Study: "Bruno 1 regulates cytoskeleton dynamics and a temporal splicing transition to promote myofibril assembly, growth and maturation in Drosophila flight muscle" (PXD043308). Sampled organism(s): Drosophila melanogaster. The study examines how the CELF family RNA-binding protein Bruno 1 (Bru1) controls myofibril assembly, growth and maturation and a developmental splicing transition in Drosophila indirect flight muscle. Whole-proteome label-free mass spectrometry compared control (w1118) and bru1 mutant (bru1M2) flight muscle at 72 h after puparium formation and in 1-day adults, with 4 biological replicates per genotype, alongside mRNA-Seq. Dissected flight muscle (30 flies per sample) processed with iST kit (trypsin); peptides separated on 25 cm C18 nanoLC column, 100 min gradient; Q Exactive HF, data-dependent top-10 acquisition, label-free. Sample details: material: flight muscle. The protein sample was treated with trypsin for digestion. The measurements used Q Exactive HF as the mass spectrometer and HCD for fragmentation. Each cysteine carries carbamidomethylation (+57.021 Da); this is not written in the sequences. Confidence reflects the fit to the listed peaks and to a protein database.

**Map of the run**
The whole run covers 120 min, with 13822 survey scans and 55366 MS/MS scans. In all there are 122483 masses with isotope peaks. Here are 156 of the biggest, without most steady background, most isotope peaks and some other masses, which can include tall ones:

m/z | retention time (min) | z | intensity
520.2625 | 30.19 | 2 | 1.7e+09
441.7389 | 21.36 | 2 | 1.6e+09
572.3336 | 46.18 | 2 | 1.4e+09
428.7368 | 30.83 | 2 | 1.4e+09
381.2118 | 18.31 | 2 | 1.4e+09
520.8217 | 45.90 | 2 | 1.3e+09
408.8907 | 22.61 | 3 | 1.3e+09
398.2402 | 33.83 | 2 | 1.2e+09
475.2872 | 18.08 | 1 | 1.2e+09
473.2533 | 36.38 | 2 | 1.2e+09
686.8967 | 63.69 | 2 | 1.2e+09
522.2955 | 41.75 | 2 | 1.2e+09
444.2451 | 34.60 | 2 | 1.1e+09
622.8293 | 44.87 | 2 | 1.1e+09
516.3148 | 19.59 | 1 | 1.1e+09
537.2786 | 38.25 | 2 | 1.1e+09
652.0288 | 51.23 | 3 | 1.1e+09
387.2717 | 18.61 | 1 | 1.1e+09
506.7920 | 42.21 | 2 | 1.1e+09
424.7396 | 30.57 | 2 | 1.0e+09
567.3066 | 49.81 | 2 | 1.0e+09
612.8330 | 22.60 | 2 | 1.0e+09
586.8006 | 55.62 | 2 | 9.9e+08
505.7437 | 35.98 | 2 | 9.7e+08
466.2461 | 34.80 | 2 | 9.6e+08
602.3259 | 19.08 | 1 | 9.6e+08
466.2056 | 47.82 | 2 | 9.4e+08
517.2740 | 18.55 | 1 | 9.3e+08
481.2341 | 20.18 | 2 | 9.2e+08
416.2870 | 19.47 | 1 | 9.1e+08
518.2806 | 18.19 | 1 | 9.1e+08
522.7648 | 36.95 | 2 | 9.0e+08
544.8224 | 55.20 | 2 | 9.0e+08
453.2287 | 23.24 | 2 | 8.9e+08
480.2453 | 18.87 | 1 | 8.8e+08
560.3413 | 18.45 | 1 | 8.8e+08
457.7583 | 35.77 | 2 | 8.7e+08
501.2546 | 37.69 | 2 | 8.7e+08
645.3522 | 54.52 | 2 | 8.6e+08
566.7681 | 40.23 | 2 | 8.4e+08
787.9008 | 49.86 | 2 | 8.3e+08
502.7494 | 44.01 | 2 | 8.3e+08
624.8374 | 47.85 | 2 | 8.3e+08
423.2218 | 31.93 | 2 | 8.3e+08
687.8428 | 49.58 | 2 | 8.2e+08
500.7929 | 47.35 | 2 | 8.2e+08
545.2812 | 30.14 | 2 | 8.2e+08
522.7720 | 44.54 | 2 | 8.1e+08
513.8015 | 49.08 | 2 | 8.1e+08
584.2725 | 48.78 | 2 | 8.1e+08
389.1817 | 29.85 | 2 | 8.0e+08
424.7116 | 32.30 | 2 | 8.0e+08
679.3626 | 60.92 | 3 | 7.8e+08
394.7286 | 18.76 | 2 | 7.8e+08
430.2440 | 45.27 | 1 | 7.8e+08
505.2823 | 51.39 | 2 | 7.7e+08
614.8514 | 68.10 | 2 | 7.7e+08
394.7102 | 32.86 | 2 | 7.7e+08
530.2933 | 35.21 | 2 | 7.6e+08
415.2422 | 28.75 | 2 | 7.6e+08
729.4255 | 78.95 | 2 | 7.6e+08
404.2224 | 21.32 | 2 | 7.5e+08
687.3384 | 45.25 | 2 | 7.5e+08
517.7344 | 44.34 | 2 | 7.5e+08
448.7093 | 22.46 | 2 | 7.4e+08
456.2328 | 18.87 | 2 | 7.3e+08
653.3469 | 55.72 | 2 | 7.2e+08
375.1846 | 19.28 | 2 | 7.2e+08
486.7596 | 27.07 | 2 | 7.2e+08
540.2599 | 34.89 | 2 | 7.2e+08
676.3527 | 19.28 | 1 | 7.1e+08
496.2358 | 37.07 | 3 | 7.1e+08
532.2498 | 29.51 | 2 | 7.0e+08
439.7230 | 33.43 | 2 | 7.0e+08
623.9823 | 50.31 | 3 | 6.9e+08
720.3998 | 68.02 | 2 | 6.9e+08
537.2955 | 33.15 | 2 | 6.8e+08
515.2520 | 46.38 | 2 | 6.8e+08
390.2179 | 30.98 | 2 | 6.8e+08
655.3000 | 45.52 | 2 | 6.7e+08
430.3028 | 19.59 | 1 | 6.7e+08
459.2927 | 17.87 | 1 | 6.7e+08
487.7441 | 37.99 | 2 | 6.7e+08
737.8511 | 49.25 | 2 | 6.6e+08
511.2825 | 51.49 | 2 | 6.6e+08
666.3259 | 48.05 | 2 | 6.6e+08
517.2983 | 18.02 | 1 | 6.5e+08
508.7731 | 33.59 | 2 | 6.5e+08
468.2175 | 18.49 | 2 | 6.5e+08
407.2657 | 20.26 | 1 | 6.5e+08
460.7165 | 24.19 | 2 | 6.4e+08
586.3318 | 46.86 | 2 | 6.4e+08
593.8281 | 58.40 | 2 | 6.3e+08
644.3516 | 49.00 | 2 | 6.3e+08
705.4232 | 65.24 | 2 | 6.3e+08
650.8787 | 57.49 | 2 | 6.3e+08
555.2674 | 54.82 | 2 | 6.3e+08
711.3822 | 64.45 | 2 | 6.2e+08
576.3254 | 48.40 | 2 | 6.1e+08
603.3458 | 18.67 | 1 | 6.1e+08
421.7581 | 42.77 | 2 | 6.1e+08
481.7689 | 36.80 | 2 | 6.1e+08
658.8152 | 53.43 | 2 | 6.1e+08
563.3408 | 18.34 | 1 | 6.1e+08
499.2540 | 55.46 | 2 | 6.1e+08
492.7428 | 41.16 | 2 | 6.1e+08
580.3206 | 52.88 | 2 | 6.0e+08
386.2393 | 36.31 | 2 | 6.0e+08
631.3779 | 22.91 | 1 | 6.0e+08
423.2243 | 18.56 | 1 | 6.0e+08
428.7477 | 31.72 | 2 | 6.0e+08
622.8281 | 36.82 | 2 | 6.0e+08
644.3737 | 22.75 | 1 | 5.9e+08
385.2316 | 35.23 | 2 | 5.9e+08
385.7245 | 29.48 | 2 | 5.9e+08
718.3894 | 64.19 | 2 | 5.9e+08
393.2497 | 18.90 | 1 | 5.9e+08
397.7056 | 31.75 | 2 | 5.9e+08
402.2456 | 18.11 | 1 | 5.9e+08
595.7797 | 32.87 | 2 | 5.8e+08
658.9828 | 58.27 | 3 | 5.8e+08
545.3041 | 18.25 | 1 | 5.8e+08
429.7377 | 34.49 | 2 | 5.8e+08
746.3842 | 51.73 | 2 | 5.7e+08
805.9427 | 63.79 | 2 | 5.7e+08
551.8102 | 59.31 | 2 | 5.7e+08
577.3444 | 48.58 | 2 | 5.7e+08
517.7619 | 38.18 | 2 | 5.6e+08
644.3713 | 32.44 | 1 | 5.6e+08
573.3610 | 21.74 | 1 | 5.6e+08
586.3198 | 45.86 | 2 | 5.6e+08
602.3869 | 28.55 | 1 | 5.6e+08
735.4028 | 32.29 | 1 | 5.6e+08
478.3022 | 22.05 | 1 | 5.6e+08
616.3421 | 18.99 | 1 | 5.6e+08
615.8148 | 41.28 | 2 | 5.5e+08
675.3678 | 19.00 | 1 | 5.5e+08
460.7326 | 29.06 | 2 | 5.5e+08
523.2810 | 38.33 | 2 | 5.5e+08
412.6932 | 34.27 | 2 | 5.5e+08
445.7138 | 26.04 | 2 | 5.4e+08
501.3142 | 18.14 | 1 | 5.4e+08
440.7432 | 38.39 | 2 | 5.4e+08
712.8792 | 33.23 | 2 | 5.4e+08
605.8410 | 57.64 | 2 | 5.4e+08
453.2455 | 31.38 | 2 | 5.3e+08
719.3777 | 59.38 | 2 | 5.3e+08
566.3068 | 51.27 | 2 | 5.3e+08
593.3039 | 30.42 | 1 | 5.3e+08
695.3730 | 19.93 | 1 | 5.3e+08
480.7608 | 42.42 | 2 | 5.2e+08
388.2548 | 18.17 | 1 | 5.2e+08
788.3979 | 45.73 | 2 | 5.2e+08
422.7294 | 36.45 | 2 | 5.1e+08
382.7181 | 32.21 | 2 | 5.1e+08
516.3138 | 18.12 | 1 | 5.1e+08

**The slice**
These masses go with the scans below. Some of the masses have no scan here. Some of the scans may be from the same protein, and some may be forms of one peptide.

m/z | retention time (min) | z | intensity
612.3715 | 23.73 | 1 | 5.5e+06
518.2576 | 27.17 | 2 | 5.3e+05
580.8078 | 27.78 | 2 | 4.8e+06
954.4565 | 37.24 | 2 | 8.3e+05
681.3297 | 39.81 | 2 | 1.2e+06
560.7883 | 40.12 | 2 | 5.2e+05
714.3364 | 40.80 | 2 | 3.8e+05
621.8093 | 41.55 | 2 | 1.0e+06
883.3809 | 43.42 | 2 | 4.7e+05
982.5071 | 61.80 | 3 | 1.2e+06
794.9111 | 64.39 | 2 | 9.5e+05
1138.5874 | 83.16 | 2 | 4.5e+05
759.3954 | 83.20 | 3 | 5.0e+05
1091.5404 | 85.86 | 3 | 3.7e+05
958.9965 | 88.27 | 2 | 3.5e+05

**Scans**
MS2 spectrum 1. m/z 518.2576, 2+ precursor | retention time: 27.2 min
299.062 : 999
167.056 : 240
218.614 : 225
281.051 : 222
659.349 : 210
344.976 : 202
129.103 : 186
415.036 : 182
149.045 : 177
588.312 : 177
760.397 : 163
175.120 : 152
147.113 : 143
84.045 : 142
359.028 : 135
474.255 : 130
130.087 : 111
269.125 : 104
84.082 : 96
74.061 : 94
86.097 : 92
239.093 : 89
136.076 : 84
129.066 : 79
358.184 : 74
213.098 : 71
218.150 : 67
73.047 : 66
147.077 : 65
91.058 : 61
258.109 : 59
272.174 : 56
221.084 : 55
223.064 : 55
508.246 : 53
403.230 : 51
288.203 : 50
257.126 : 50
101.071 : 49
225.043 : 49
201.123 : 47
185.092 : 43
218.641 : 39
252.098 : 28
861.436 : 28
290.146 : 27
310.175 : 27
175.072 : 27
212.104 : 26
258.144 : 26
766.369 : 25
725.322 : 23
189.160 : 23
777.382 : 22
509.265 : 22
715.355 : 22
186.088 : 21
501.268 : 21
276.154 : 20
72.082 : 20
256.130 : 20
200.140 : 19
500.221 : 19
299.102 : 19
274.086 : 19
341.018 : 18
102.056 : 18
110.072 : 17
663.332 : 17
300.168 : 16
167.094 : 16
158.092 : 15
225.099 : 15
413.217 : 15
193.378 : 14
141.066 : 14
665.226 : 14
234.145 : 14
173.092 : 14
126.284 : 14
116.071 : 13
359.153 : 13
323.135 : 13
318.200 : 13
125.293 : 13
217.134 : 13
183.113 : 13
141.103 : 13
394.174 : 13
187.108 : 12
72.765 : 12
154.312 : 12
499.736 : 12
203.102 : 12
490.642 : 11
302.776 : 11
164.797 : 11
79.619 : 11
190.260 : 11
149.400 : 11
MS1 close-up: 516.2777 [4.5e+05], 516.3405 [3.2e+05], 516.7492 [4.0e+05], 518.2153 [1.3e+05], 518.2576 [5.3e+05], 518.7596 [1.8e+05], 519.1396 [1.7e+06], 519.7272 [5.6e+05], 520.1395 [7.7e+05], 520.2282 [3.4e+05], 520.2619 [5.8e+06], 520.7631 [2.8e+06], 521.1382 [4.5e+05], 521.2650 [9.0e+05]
Proposed sequence: SSTTANALDR (0.99)
From: dual-specificity kinase (Doa, Q86B72)
Fragment assignments:
immonium T	74.061
immonium L/I	86.097
a2	147.077
y1-NH3	158.092
b2	175.072
y1	175.120
b3-H2O	258.109
y2	290.146
b4-H2O	359.153
y3	403.230
y5	588.312
y6	659.349
y7	760.397
y8	861.436

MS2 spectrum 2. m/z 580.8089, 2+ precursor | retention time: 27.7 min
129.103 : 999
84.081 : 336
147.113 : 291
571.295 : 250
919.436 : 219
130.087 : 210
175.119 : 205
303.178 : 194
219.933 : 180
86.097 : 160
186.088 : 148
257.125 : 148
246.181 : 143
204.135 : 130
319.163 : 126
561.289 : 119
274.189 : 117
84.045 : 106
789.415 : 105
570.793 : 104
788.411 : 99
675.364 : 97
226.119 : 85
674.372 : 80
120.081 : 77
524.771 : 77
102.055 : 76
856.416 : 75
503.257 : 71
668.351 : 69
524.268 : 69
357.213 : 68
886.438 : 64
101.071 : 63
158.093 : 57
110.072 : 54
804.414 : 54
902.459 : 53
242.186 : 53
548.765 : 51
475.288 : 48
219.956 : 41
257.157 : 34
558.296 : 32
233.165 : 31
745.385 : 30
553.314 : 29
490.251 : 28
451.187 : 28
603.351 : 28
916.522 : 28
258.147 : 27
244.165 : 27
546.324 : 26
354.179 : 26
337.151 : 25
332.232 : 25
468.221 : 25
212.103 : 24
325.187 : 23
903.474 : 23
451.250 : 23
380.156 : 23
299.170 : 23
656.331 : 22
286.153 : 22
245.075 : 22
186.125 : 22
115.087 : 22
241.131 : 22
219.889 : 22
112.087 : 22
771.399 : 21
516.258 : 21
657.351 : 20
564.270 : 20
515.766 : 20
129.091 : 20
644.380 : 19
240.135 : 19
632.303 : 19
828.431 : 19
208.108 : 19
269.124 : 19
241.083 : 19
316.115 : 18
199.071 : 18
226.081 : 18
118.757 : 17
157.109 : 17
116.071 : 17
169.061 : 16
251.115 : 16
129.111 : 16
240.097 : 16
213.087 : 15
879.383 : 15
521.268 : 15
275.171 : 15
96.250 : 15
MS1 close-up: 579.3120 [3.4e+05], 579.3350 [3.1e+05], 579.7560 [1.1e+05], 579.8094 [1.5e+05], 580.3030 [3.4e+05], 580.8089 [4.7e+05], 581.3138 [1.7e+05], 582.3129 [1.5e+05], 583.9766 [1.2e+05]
Proposed sequence: LKDEEASLQK (0.90)
From: Epidermal growth factor receptor pathway substrate clone 15, isoform A (Eps-15, Q9W111)
Fragment assignments:
immonium E-H2O	84.045
immonium K-NH3	84.081
immonium L/I	86.097
immonium Q	101.071
immonium E	102.055
y1-H2O	129.103
y1-NH3	130.087
y1	147.113
b2	242.186
y2-NH3	258.147
y2	275.171
b3	357.213
y4	475.288
y9 2+	524.268
y9 2+ iso1	524.771
y5	546.324
y6-H2O	657.351
y6	675.364
y7	804.414
y8	919.436

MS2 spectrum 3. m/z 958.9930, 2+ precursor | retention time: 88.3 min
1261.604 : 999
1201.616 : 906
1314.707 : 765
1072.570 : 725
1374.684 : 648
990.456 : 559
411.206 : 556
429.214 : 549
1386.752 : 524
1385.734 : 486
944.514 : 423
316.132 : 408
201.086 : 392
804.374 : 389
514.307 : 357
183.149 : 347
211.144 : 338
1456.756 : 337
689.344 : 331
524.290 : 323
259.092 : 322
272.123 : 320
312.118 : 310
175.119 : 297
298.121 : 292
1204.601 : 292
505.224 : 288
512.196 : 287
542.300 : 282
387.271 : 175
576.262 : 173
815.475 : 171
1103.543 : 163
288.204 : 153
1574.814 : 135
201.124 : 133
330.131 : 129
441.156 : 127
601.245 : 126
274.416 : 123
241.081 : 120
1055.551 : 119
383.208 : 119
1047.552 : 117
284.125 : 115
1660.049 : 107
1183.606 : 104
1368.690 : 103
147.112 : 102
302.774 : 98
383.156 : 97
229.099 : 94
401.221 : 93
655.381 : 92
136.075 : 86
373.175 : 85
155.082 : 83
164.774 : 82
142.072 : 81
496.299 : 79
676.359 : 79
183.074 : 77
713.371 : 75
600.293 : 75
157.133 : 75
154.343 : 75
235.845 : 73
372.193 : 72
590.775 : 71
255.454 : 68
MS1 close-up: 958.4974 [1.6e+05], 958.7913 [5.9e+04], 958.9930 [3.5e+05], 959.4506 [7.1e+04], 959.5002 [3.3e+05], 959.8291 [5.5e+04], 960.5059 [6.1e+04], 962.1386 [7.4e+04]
Proposed sequence: LPMSILGTIWDLADQDK at M+1 (0.99)
From: Epidermal growth factor receptor pathway substrate clone 15, isoform A (Eps-15, Q9W111)
Fragment assignments:
y1	147.112
a2	183.149
b2	211.144
int(PMS-H2O)	298.121
int(PMS)	316.132
y3-H2O	372.193
y3-NH3	373.175
a4	401.221
b4-H2O	411.206
b4	429.214
y4	505.224
a5	514.307
b5-H2O	524.290
b5	542.300
y5	576.262
b6	655.381
y6	689.344
y7	804.374
y8	990.456
y9	1103.543
y10	1204.601
y11	1261.604
y12	1374.684
y14	1574.814

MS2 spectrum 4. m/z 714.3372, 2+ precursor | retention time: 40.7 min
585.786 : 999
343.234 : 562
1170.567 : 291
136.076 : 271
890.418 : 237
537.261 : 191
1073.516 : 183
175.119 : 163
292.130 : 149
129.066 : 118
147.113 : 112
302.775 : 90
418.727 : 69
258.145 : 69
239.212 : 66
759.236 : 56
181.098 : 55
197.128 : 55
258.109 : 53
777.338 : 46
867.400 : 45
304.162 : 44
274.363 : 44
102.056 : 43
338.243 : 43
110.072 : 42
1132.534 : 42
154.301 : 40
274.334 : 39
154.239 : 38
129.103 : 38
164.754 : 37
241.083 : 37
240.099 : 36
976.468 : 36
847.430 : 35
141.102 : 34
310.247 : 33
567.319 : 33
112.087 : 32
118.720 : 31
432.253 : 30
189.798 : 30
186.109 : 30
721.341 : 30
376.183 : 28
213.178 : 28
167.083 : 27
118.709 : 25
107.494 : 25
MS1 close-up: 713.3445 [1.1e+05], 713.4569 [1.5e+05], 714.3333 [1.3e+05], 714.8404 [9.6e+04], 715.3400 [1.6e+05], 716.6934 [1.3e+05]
Proposed sequence: EQPPEELTAEER (0.99)
From: dual-specificity kinase (Doa, Q86B72)
Fragment assignments:
a1	102.056
immonium R-NH3	112.087
y1	175.119
b2-H2O	240.099
b2-NH3	241.083
b2	258.109
y2	304.162
y9 2+	537.261
y10 2+	585.786
y8	976.468
y9	1073.516
y10	1170.567

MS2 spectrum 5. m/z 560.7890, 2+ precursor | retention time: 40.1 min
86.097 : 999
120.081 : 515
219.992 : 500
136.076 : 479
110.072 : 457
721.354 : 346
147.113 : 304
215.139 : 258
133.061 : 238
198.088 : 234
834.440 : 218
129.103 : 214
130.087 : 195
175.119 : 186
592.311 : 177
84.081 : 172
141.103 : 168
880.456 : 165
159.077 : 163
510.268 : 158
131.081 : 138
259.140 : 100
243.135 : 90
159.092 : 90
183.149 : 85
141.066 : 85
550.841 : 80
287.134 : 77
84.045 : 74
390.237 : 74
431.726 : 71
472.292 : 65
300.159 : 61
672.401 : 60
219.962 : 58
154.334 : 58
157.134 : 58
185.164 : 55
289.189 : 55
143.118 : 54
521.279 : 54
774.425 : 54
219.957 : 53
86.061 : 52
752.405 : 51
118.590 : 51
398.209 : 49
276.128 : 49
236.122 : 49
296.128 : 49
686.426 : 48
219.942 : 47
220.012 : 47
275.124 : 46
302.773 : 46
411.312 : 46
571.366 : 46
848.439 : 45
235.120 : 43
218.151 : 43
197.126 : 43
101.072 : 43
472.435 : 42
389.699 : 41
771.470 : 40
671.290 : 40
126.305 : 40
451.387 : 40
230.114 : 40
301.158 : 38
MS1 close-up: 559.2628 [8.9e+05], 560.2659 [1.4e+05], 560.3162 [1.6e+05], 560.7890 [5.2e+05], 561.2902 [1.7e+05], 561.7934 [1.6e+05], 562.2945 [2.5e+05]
Proposed sequence: GTGAIEAMTAAK (0.99)
From: Epidermal growth factor receptor pathway substrate clone 15, isoform A (Eps-15, Q9W111)
Fragment assignments:
immonium E-H2O	84.045
immonium K-NH3	84.081
immonium L/I	86.097
y1-H2O	129.103
y1-NH3	130.087
a2	131.081
b2-H2O	141.066
y1	147.113
b2	159.077
b3-H2O	198.088
y2	218.151
int(TGA)	230.114
a4	259.140
b4	287.134
y3	289.189
y4	390.237
y5	521.279
y6	592.311
y7	721.354
y8	834.440

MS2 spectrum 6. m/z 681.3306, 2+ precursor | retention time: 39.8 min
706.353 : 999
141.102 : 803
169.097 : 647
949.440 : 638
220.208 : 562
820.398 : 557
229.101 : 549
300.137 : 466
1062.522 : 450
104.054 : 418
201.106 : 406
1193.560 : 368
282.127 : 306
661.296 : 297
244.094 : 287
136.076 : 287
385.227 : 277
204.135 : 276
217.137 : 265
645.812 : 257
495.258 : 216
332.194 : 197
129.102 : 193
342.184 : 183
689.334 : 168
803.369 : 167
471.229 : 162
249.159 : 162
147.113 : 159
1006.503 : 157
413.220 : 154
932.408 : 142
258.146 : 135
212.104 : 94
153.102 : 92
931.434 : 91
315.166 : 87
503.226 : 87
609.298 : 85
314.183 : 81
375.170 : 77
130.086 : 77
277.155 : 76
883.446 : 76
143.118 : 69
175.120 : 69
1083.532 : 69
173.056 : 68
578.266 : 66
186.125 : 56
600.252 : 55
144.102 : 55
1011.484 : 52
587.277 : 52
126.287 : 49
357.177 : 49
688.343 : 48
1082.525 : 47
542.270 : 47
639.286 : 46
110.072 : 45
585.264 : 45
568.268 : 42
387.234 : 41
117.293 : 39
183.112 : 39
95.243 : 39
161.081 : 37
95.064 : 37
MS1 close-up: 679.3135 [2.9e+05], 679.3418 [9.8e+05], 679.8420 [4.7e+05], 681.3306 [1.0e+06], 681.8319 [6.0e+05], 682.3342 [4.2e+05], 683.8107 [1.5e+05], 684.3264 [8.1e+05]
Proposed sequence: APMIENPNYQGK (0.99)
From: a variant or close relative of Calnexin 14D (Cnx14D, Q9VXF6)
Fragment assignments:
immonium M	104.054
y1-H2O	129.102
y1-NH3	130.086
immonium Y	136.076
a2	141.102
y1	147.113
b2	169.097
y2-H2O	186.125
int(PM-CO)	201.106
y2	204.135
int(NP)	212.104
int(PM)	229.101
int(EN)	244.094
b3-H2O	282.127
b3	300.137
y3-H2O	314.183
y3-NH3	315.166
y3	332.194
int(PMI)	342.184
int(IEN)	357.177
int(PNY)	375.170
a4	385.227
b4	413.220
int(PMIE)	471.229
y4	495.258
int(PNYQ)	503.226
b5	542.270
y5	609.298
b6-NH3	639.286
y11 2+	645.812
y6-NH3	689.334
y6	706.353
y7-NH3	803.369
y7	820.398
y8-H2O	931.434
y8-NH3	932.408
y8	949.440
y9	1062.522
y10	1193.560

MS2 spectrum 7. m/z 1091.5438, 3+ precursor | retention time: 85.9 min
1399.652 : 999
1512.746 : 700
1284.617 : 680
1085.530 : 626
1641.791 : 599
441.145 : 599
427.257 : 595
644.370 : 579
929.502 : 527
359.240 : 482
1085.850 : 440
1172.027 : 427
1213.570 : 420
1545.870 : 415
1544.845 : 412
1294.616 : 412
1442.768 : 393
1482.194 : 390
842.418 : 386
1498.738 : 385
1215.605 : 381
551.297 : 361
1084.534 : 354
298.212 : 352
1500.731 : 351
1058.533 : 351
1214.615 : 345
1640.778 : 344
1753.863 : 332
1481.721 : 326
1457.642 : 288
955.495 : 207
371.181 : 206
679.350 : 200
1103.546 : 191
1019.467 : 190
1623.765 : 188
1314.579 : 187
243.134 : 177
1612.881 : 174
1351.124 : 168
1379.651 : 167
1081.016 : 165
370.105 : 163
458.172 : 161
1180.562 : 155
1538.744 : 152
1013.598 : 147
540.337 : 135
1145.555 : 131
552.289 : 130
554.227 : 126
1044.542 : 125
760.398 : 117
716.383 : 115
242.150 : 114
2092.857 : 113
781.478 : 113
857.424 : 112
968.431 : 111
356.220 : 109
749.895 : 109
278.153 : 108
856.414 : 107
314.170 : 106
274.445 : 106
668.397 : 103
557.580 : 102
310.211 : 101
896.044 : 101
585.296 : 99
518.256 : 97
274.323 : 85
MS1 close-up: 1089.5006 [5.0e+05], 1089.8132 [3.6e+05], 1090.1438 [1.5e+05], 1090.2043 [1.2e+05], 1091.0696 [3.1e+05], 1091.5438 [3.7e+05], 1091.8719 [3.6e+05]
Proposed sequence: unknown

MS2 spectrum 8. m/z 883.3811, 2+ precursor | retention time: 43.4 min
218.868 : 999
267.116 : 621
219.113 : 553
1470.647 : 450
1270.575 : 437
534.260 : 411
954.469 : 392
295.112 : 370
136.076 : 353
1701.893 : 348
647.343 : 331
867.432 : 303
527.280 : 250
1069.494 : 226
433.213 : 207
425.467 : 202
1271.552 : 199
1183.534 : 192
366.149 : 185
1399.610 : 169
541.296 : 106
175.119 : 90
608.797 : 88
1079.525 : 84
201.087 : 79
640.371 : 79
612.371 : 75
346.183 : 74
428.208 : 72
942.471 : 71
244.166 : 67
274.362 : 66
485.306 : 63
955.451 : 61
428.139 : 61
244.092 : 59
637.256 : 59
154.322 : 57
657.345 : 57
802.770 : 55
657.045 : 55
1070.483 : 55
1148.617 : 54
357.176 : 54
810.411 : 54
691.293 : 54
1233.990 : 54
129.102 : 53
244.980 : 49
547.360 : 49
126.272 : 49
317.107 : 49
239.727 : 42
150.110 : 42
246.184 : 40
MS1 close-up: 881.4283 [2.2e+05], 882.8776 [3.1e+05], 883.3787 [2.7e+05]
Proposed sequence: YMAESNDSGYLTSGNR at M+1 (0.99)
From: dual-specificity kinase (Doa, Q86B72)
Fragment assignments:
immonium Y	136.076
y1	175.119
int(AE)	201.087
a2	267.116
b2	295.112
int(SND)	317.107
y3	346.183
b3	366.149
y4	433.213
y5	534.260
y6	647.343
y7	810.411
y8	867.432
y9	954.469
y10	1069.494
y11	1183.534
y12	1270.575
y13	1399.610
y14	1470.647

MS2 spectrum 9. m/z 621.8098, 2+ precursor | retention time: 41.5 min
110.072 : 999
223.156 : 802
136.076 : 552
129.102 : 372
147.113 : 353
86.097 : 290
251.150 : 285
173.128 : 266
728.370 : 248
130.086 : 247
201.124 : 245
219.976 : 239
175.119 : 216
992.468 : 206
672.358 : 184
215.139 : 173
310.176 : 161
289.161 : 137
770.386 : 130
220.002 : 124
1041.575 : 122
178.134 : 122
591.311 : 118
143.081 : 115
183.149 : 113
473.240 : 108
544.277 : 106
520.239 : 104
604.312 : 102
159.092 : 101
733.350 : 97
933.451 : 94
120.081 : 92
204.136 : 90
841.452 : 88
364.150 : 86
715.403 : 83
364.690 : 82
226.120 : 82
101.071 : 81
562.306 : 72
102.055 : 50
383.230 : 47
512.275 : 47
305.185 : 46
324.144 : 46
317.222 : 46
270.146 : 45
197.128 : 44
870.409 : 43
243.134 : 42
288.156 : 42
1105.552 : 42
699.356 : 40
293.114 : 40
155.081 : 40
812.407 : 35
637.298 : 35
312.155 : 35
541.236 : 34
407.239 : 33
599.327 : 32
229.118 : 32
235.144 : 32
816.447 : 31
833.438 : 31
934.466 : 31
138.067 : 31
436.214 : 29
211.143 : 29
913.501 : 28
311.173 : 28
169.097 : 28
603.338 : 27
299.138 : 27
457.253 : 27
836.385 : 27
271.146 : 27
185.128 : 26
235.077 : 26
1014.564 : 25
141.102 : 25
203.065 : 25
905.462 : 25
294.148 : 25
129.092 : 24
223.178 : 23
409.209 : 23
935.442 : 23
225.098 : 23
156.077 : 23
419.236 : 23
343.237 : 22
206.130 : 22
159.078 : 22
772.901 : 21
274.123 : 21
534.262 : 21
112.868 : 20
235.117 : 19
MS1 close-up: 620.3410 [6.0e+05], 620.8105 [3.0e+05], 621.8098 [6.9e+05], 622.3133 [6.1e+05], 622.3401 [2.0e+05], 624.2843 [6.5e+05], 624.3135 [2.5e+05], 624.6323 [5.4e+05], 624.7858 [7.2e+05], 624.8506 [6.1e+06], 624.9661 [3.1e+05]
Proposed sequence: HIGVYEAYYK (0.99)
From: Epidermal growth factor receptor pathway substrate clone 15, isoform A (Eps-15, Q9W111)
Fragment assignments:
immonium L/I	86.097
immonium E	102.055
immonium H	110.072
y1-H2O	129.102
y1-NH3	130.086
immonium Y	136.076
y1	147.113
a2	223.156
b2	251.150
int(YE)	293.114
y2	310.176
int(YEA)	364.150
b4	407.239
y3	473.240
y4	544.277
b6	699.356
b7	770.386
y6	836.385
b8	933.451
y7	935.442
y8	992.468
y9	1105.552

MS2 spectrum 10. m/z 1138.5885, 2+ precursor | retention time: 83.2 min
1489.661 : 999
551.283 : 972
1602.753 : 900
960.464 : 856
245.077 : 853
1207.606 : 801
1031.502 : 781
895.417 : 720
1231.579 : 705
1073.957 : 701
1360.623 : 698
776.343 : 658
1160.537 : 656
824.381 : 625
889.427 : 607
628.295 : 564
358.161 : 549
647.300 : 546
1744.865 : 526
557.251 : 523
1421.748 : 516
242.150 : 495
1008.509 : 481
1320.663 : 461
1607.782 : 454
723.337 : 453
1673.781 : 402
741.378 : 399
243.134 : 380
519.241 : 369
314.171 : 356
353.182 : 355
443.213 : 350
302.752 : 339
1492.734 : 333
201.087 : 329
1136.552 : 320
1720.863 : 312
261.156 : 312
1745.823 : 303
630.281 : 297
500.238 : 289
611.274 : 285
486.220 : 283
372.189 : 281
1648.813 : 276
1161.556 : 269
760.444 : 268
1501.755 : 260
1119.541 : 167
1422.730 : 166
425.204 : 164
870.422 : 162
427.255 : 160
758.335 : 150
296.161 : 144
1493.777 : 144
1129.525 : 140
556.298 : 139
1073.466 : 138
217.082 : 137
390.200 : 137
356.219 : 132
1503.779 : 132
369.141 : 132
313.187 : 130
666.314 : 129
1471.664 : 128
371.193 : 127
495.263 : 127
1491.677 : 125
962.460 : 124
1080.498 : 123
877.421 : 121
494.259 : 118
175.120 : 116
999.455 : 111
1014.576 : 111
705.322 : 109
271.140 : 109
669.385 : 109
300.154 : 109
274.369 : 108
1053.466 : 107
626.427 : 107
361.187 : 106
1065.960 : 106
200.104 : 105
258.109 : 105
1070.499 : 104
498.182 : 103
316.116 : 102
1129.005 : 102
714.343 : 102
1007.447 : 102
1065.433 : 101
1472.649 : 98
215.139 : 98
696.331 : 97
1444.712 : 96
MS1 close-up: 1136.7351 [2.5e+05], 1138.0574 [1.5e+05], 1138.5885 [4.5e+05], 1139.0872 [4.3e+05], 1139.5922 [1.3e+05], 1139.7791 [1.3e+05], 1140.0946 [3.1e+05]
Proposed sequence: EALELLDATLAQLATGDGPSYK (0.99)
From: Cystatin-like protein (Cys, P23779)
Fragment assignments:
b2	201.087
b3-H2O	296.161
int(LDA)	300.154
int(LAQ)	313.187
b3	314.171
int(LEL)	356.219
b4-H2O	425.204
int(ALEL)	427.255
b4	443.213
y4	494.259
y5	551.283
b5	556.298
y6	666.314
b6	669.385
y7-H2O	705.322
y7	723.337
y8	824.381
y9-H2O	877.421
y9	895.417
y10	1008.509
y11-NH3	1119.541
y11	1136.552
y12	1207.606
y13	1320.663
y14	1421.748
y16	1607.782
y17	1720.863

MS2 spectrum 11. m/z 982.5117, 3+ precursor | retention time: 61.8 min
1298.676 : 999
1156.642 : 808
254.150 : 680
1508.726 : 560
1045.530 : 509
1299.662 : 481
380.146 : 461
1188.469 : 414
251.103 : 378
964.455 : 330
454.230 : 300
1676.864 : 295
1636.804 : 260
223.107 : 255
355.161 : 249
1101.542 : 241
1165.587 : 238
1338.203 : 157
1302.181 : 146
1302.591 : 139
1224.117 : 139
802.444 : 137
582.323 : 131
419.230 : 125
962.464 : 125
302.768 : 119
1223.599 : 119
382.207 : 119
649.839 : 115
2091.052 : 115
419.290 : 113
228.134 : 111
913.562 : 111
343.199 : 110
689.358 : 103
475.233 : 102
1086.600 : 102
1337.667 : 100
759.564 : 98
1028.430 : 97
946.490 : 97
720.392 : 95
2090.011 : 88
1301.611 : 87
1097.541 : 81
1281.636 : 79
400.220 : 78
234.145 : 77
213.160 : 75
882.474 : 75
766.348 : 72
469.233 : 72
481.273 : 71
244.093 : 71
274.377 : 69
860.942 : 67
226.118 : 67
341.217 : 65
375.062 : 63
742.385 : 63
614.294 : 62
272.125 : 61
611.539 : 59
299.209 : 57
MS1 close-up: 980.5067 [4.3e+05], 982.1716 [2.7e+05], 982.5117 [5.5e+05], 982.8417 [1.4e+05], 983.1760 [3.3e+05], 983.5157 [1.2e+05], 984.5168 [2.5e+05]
Proposed sequence: ATVAGVDLQPQEVKPTYSNPELEMISK at M+1 (0.80); else ATVAGVDLQ(+0.98)PQEVKPTYSNPELEMISK (0.10)
Deamidation and a 13C precursor both add about 1 Da.
From: Epidermal growth factor receptor pathway substrate clone 15, isoform A (Eps-15, Q9W111)
Fragment assignments, assuming the first:
int(VAG)	228.134
y2	234.145
b3-H2O	254.150
int(GVD)	272.125
b4	343.199
int(PQE)	355.161
b5-H2O	382.207
b5	400.220
int(DLQP)	454.230
b6-H2O	481.273
int(PQEVK)	582.323
y6	720.392
y8	946.490
y18 2+	1045.530
y21 2+	1223.599
b24 2+	1299.662
y13	1508.726
y14	1636.804
y18	2090.011

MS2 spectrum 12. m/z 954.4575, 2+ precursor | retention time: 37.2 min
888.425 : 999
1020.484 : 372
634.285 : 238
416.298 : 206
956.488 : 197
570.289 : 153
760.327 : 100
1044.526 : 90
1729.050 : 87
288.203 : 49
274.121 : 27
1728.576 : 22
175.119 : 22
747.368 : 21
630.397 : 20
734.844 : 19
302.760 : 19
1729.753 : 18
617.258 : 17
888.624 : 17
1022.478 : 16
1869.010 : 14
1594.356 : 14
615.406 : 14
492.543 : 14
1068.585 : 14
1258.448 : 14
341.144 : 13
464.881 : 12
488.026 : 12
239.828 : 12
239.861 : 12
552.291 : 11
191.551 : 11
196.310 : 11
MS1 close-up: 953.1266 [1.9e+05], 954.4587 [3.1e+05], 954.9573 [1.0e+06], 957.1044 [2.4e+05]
Proposed sequence: no confident match

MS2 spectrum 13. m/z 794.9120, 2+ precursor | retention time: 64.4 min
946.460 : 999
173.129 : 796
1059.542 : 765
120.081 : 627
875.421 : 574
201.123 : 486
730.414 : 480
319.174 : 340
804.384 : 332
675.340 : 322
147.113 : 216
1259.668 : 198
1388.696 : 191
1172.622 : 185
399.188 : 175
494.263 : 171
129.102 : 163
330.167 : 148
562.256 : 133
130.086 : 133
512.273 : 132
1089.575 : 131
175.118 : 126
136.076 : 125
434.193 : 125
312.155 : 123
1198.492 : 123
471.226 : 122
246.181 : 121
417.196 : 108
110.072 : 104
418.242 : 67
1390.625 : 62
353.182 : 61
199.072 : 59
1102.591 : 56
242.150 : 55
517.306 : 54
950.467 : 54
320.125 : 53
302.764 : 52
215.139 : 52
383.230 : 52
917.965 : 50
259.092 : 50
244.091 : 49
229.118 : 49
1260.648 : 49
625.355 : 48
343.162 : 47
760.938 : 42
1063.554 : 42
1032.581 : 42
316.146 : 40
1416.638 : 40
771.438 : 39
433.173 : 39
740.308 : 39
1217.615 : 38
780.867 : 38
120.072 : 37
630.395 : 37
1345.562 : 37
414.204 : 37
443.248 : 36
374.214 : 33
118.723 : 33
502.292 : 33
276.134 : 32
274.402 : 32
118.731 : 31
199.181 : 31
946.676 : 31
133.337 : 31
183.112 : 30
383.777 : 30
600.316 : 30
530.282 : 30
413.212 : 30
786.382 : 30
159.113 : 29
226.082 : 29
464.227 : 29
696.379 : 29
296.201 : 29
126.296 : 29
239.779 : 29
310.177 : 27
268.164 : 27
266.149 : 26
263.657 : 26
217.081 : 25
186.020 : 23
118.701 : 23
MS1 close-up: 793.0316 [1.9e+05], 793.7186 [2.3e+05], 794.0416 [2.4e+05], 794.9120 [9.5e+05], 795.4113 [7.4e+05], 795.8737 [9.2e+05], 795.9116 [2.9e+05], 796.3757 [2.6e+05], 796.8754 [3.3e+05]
Proposed sequence: TVESLLAAEIQDSGR (0.99)
From: dual-specificity kinase (Doa, Q86B72)
Fragment assignments:
a2	173.129
y1	175.118
b2-H2O	183.112
int(ES-H2O)	199.072
b2	201.123
int(ES)	217.081
int(VE)	229.118
int(IQ)	242.150
int(QD)	244.091
b3-H2O	312.155
y3	319.174
b3	330.167
b4-H2O	399.188
b4	417.196
y4	434.193
int(ESLL)	443.248
b5-H2O	512.273
b5	530.282
y5	562.256
b6-H2O	625.355
y6	675.340
b7-H2O	696.379
y7-H2O	786.382
y7	804.384
y8	875.421
y9	946.460
y10	1059.542
y11	1172.622
y12	1259.668
y13	1388.696

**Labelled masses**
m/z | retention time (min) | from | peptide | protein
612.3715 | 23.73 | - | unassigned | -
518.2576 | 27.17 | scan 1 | SSTTANALDR | Doa
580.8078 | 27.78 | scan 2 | LKDEEASLQK | Eps-15
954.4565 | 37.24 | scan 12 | unassigned | -
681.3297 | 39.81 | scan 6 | APMIENPNYQGK | a variant or close relative of Cnx14D
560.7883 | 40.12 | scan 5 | GTGAIEAMTAAK | Eps-15
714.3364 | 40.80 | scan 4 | EQPPEELTAEER | Doa
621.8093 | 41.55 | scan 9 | HIGVYEAYYK | Eps-15
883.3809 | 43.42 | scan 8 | YMAESNDSGYLTSGNR at M+1 | Doa
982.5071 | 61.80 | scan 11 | ATVAGVDLQPQEVKPTYSNPELEMISK at M+1 (uncertain) | Eps-15
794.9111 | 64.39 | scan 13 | TVESLLAAEIQDSGR | Doa
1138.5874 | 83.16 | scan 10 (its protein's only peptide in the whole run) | EALELLDATLAQLATGDGPSYK | Cys (rests on one peptide)
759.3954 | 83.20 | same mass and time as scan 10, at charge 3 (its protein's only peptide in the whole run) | EALELLDATLAQLATGDGPSYK | Cys (rests on one peptide)
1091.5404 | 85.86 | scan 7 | unassigned | -
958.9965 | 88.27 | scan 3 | LPMSILGTIWDLADQDK at M+1 | Eps-15

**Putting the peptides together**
- Scans 1, 4, 8 and 13: 4 peptides of dual-specificity kinase (Doa, Q86B72). These scans cover residues 213-222, 358-373, 429-443 and 466-477 of its 1229 residues.
- Scans 2, 3, 5, 9 and 11: 5 peptides of Epidermal growth factor receptor pathway substrate clone 15, isoform A (Eps-15, Q9W111). These scans cover residues 12-21, 27-38, 165-181, 403-429 and 546-555 of its 1253 residues.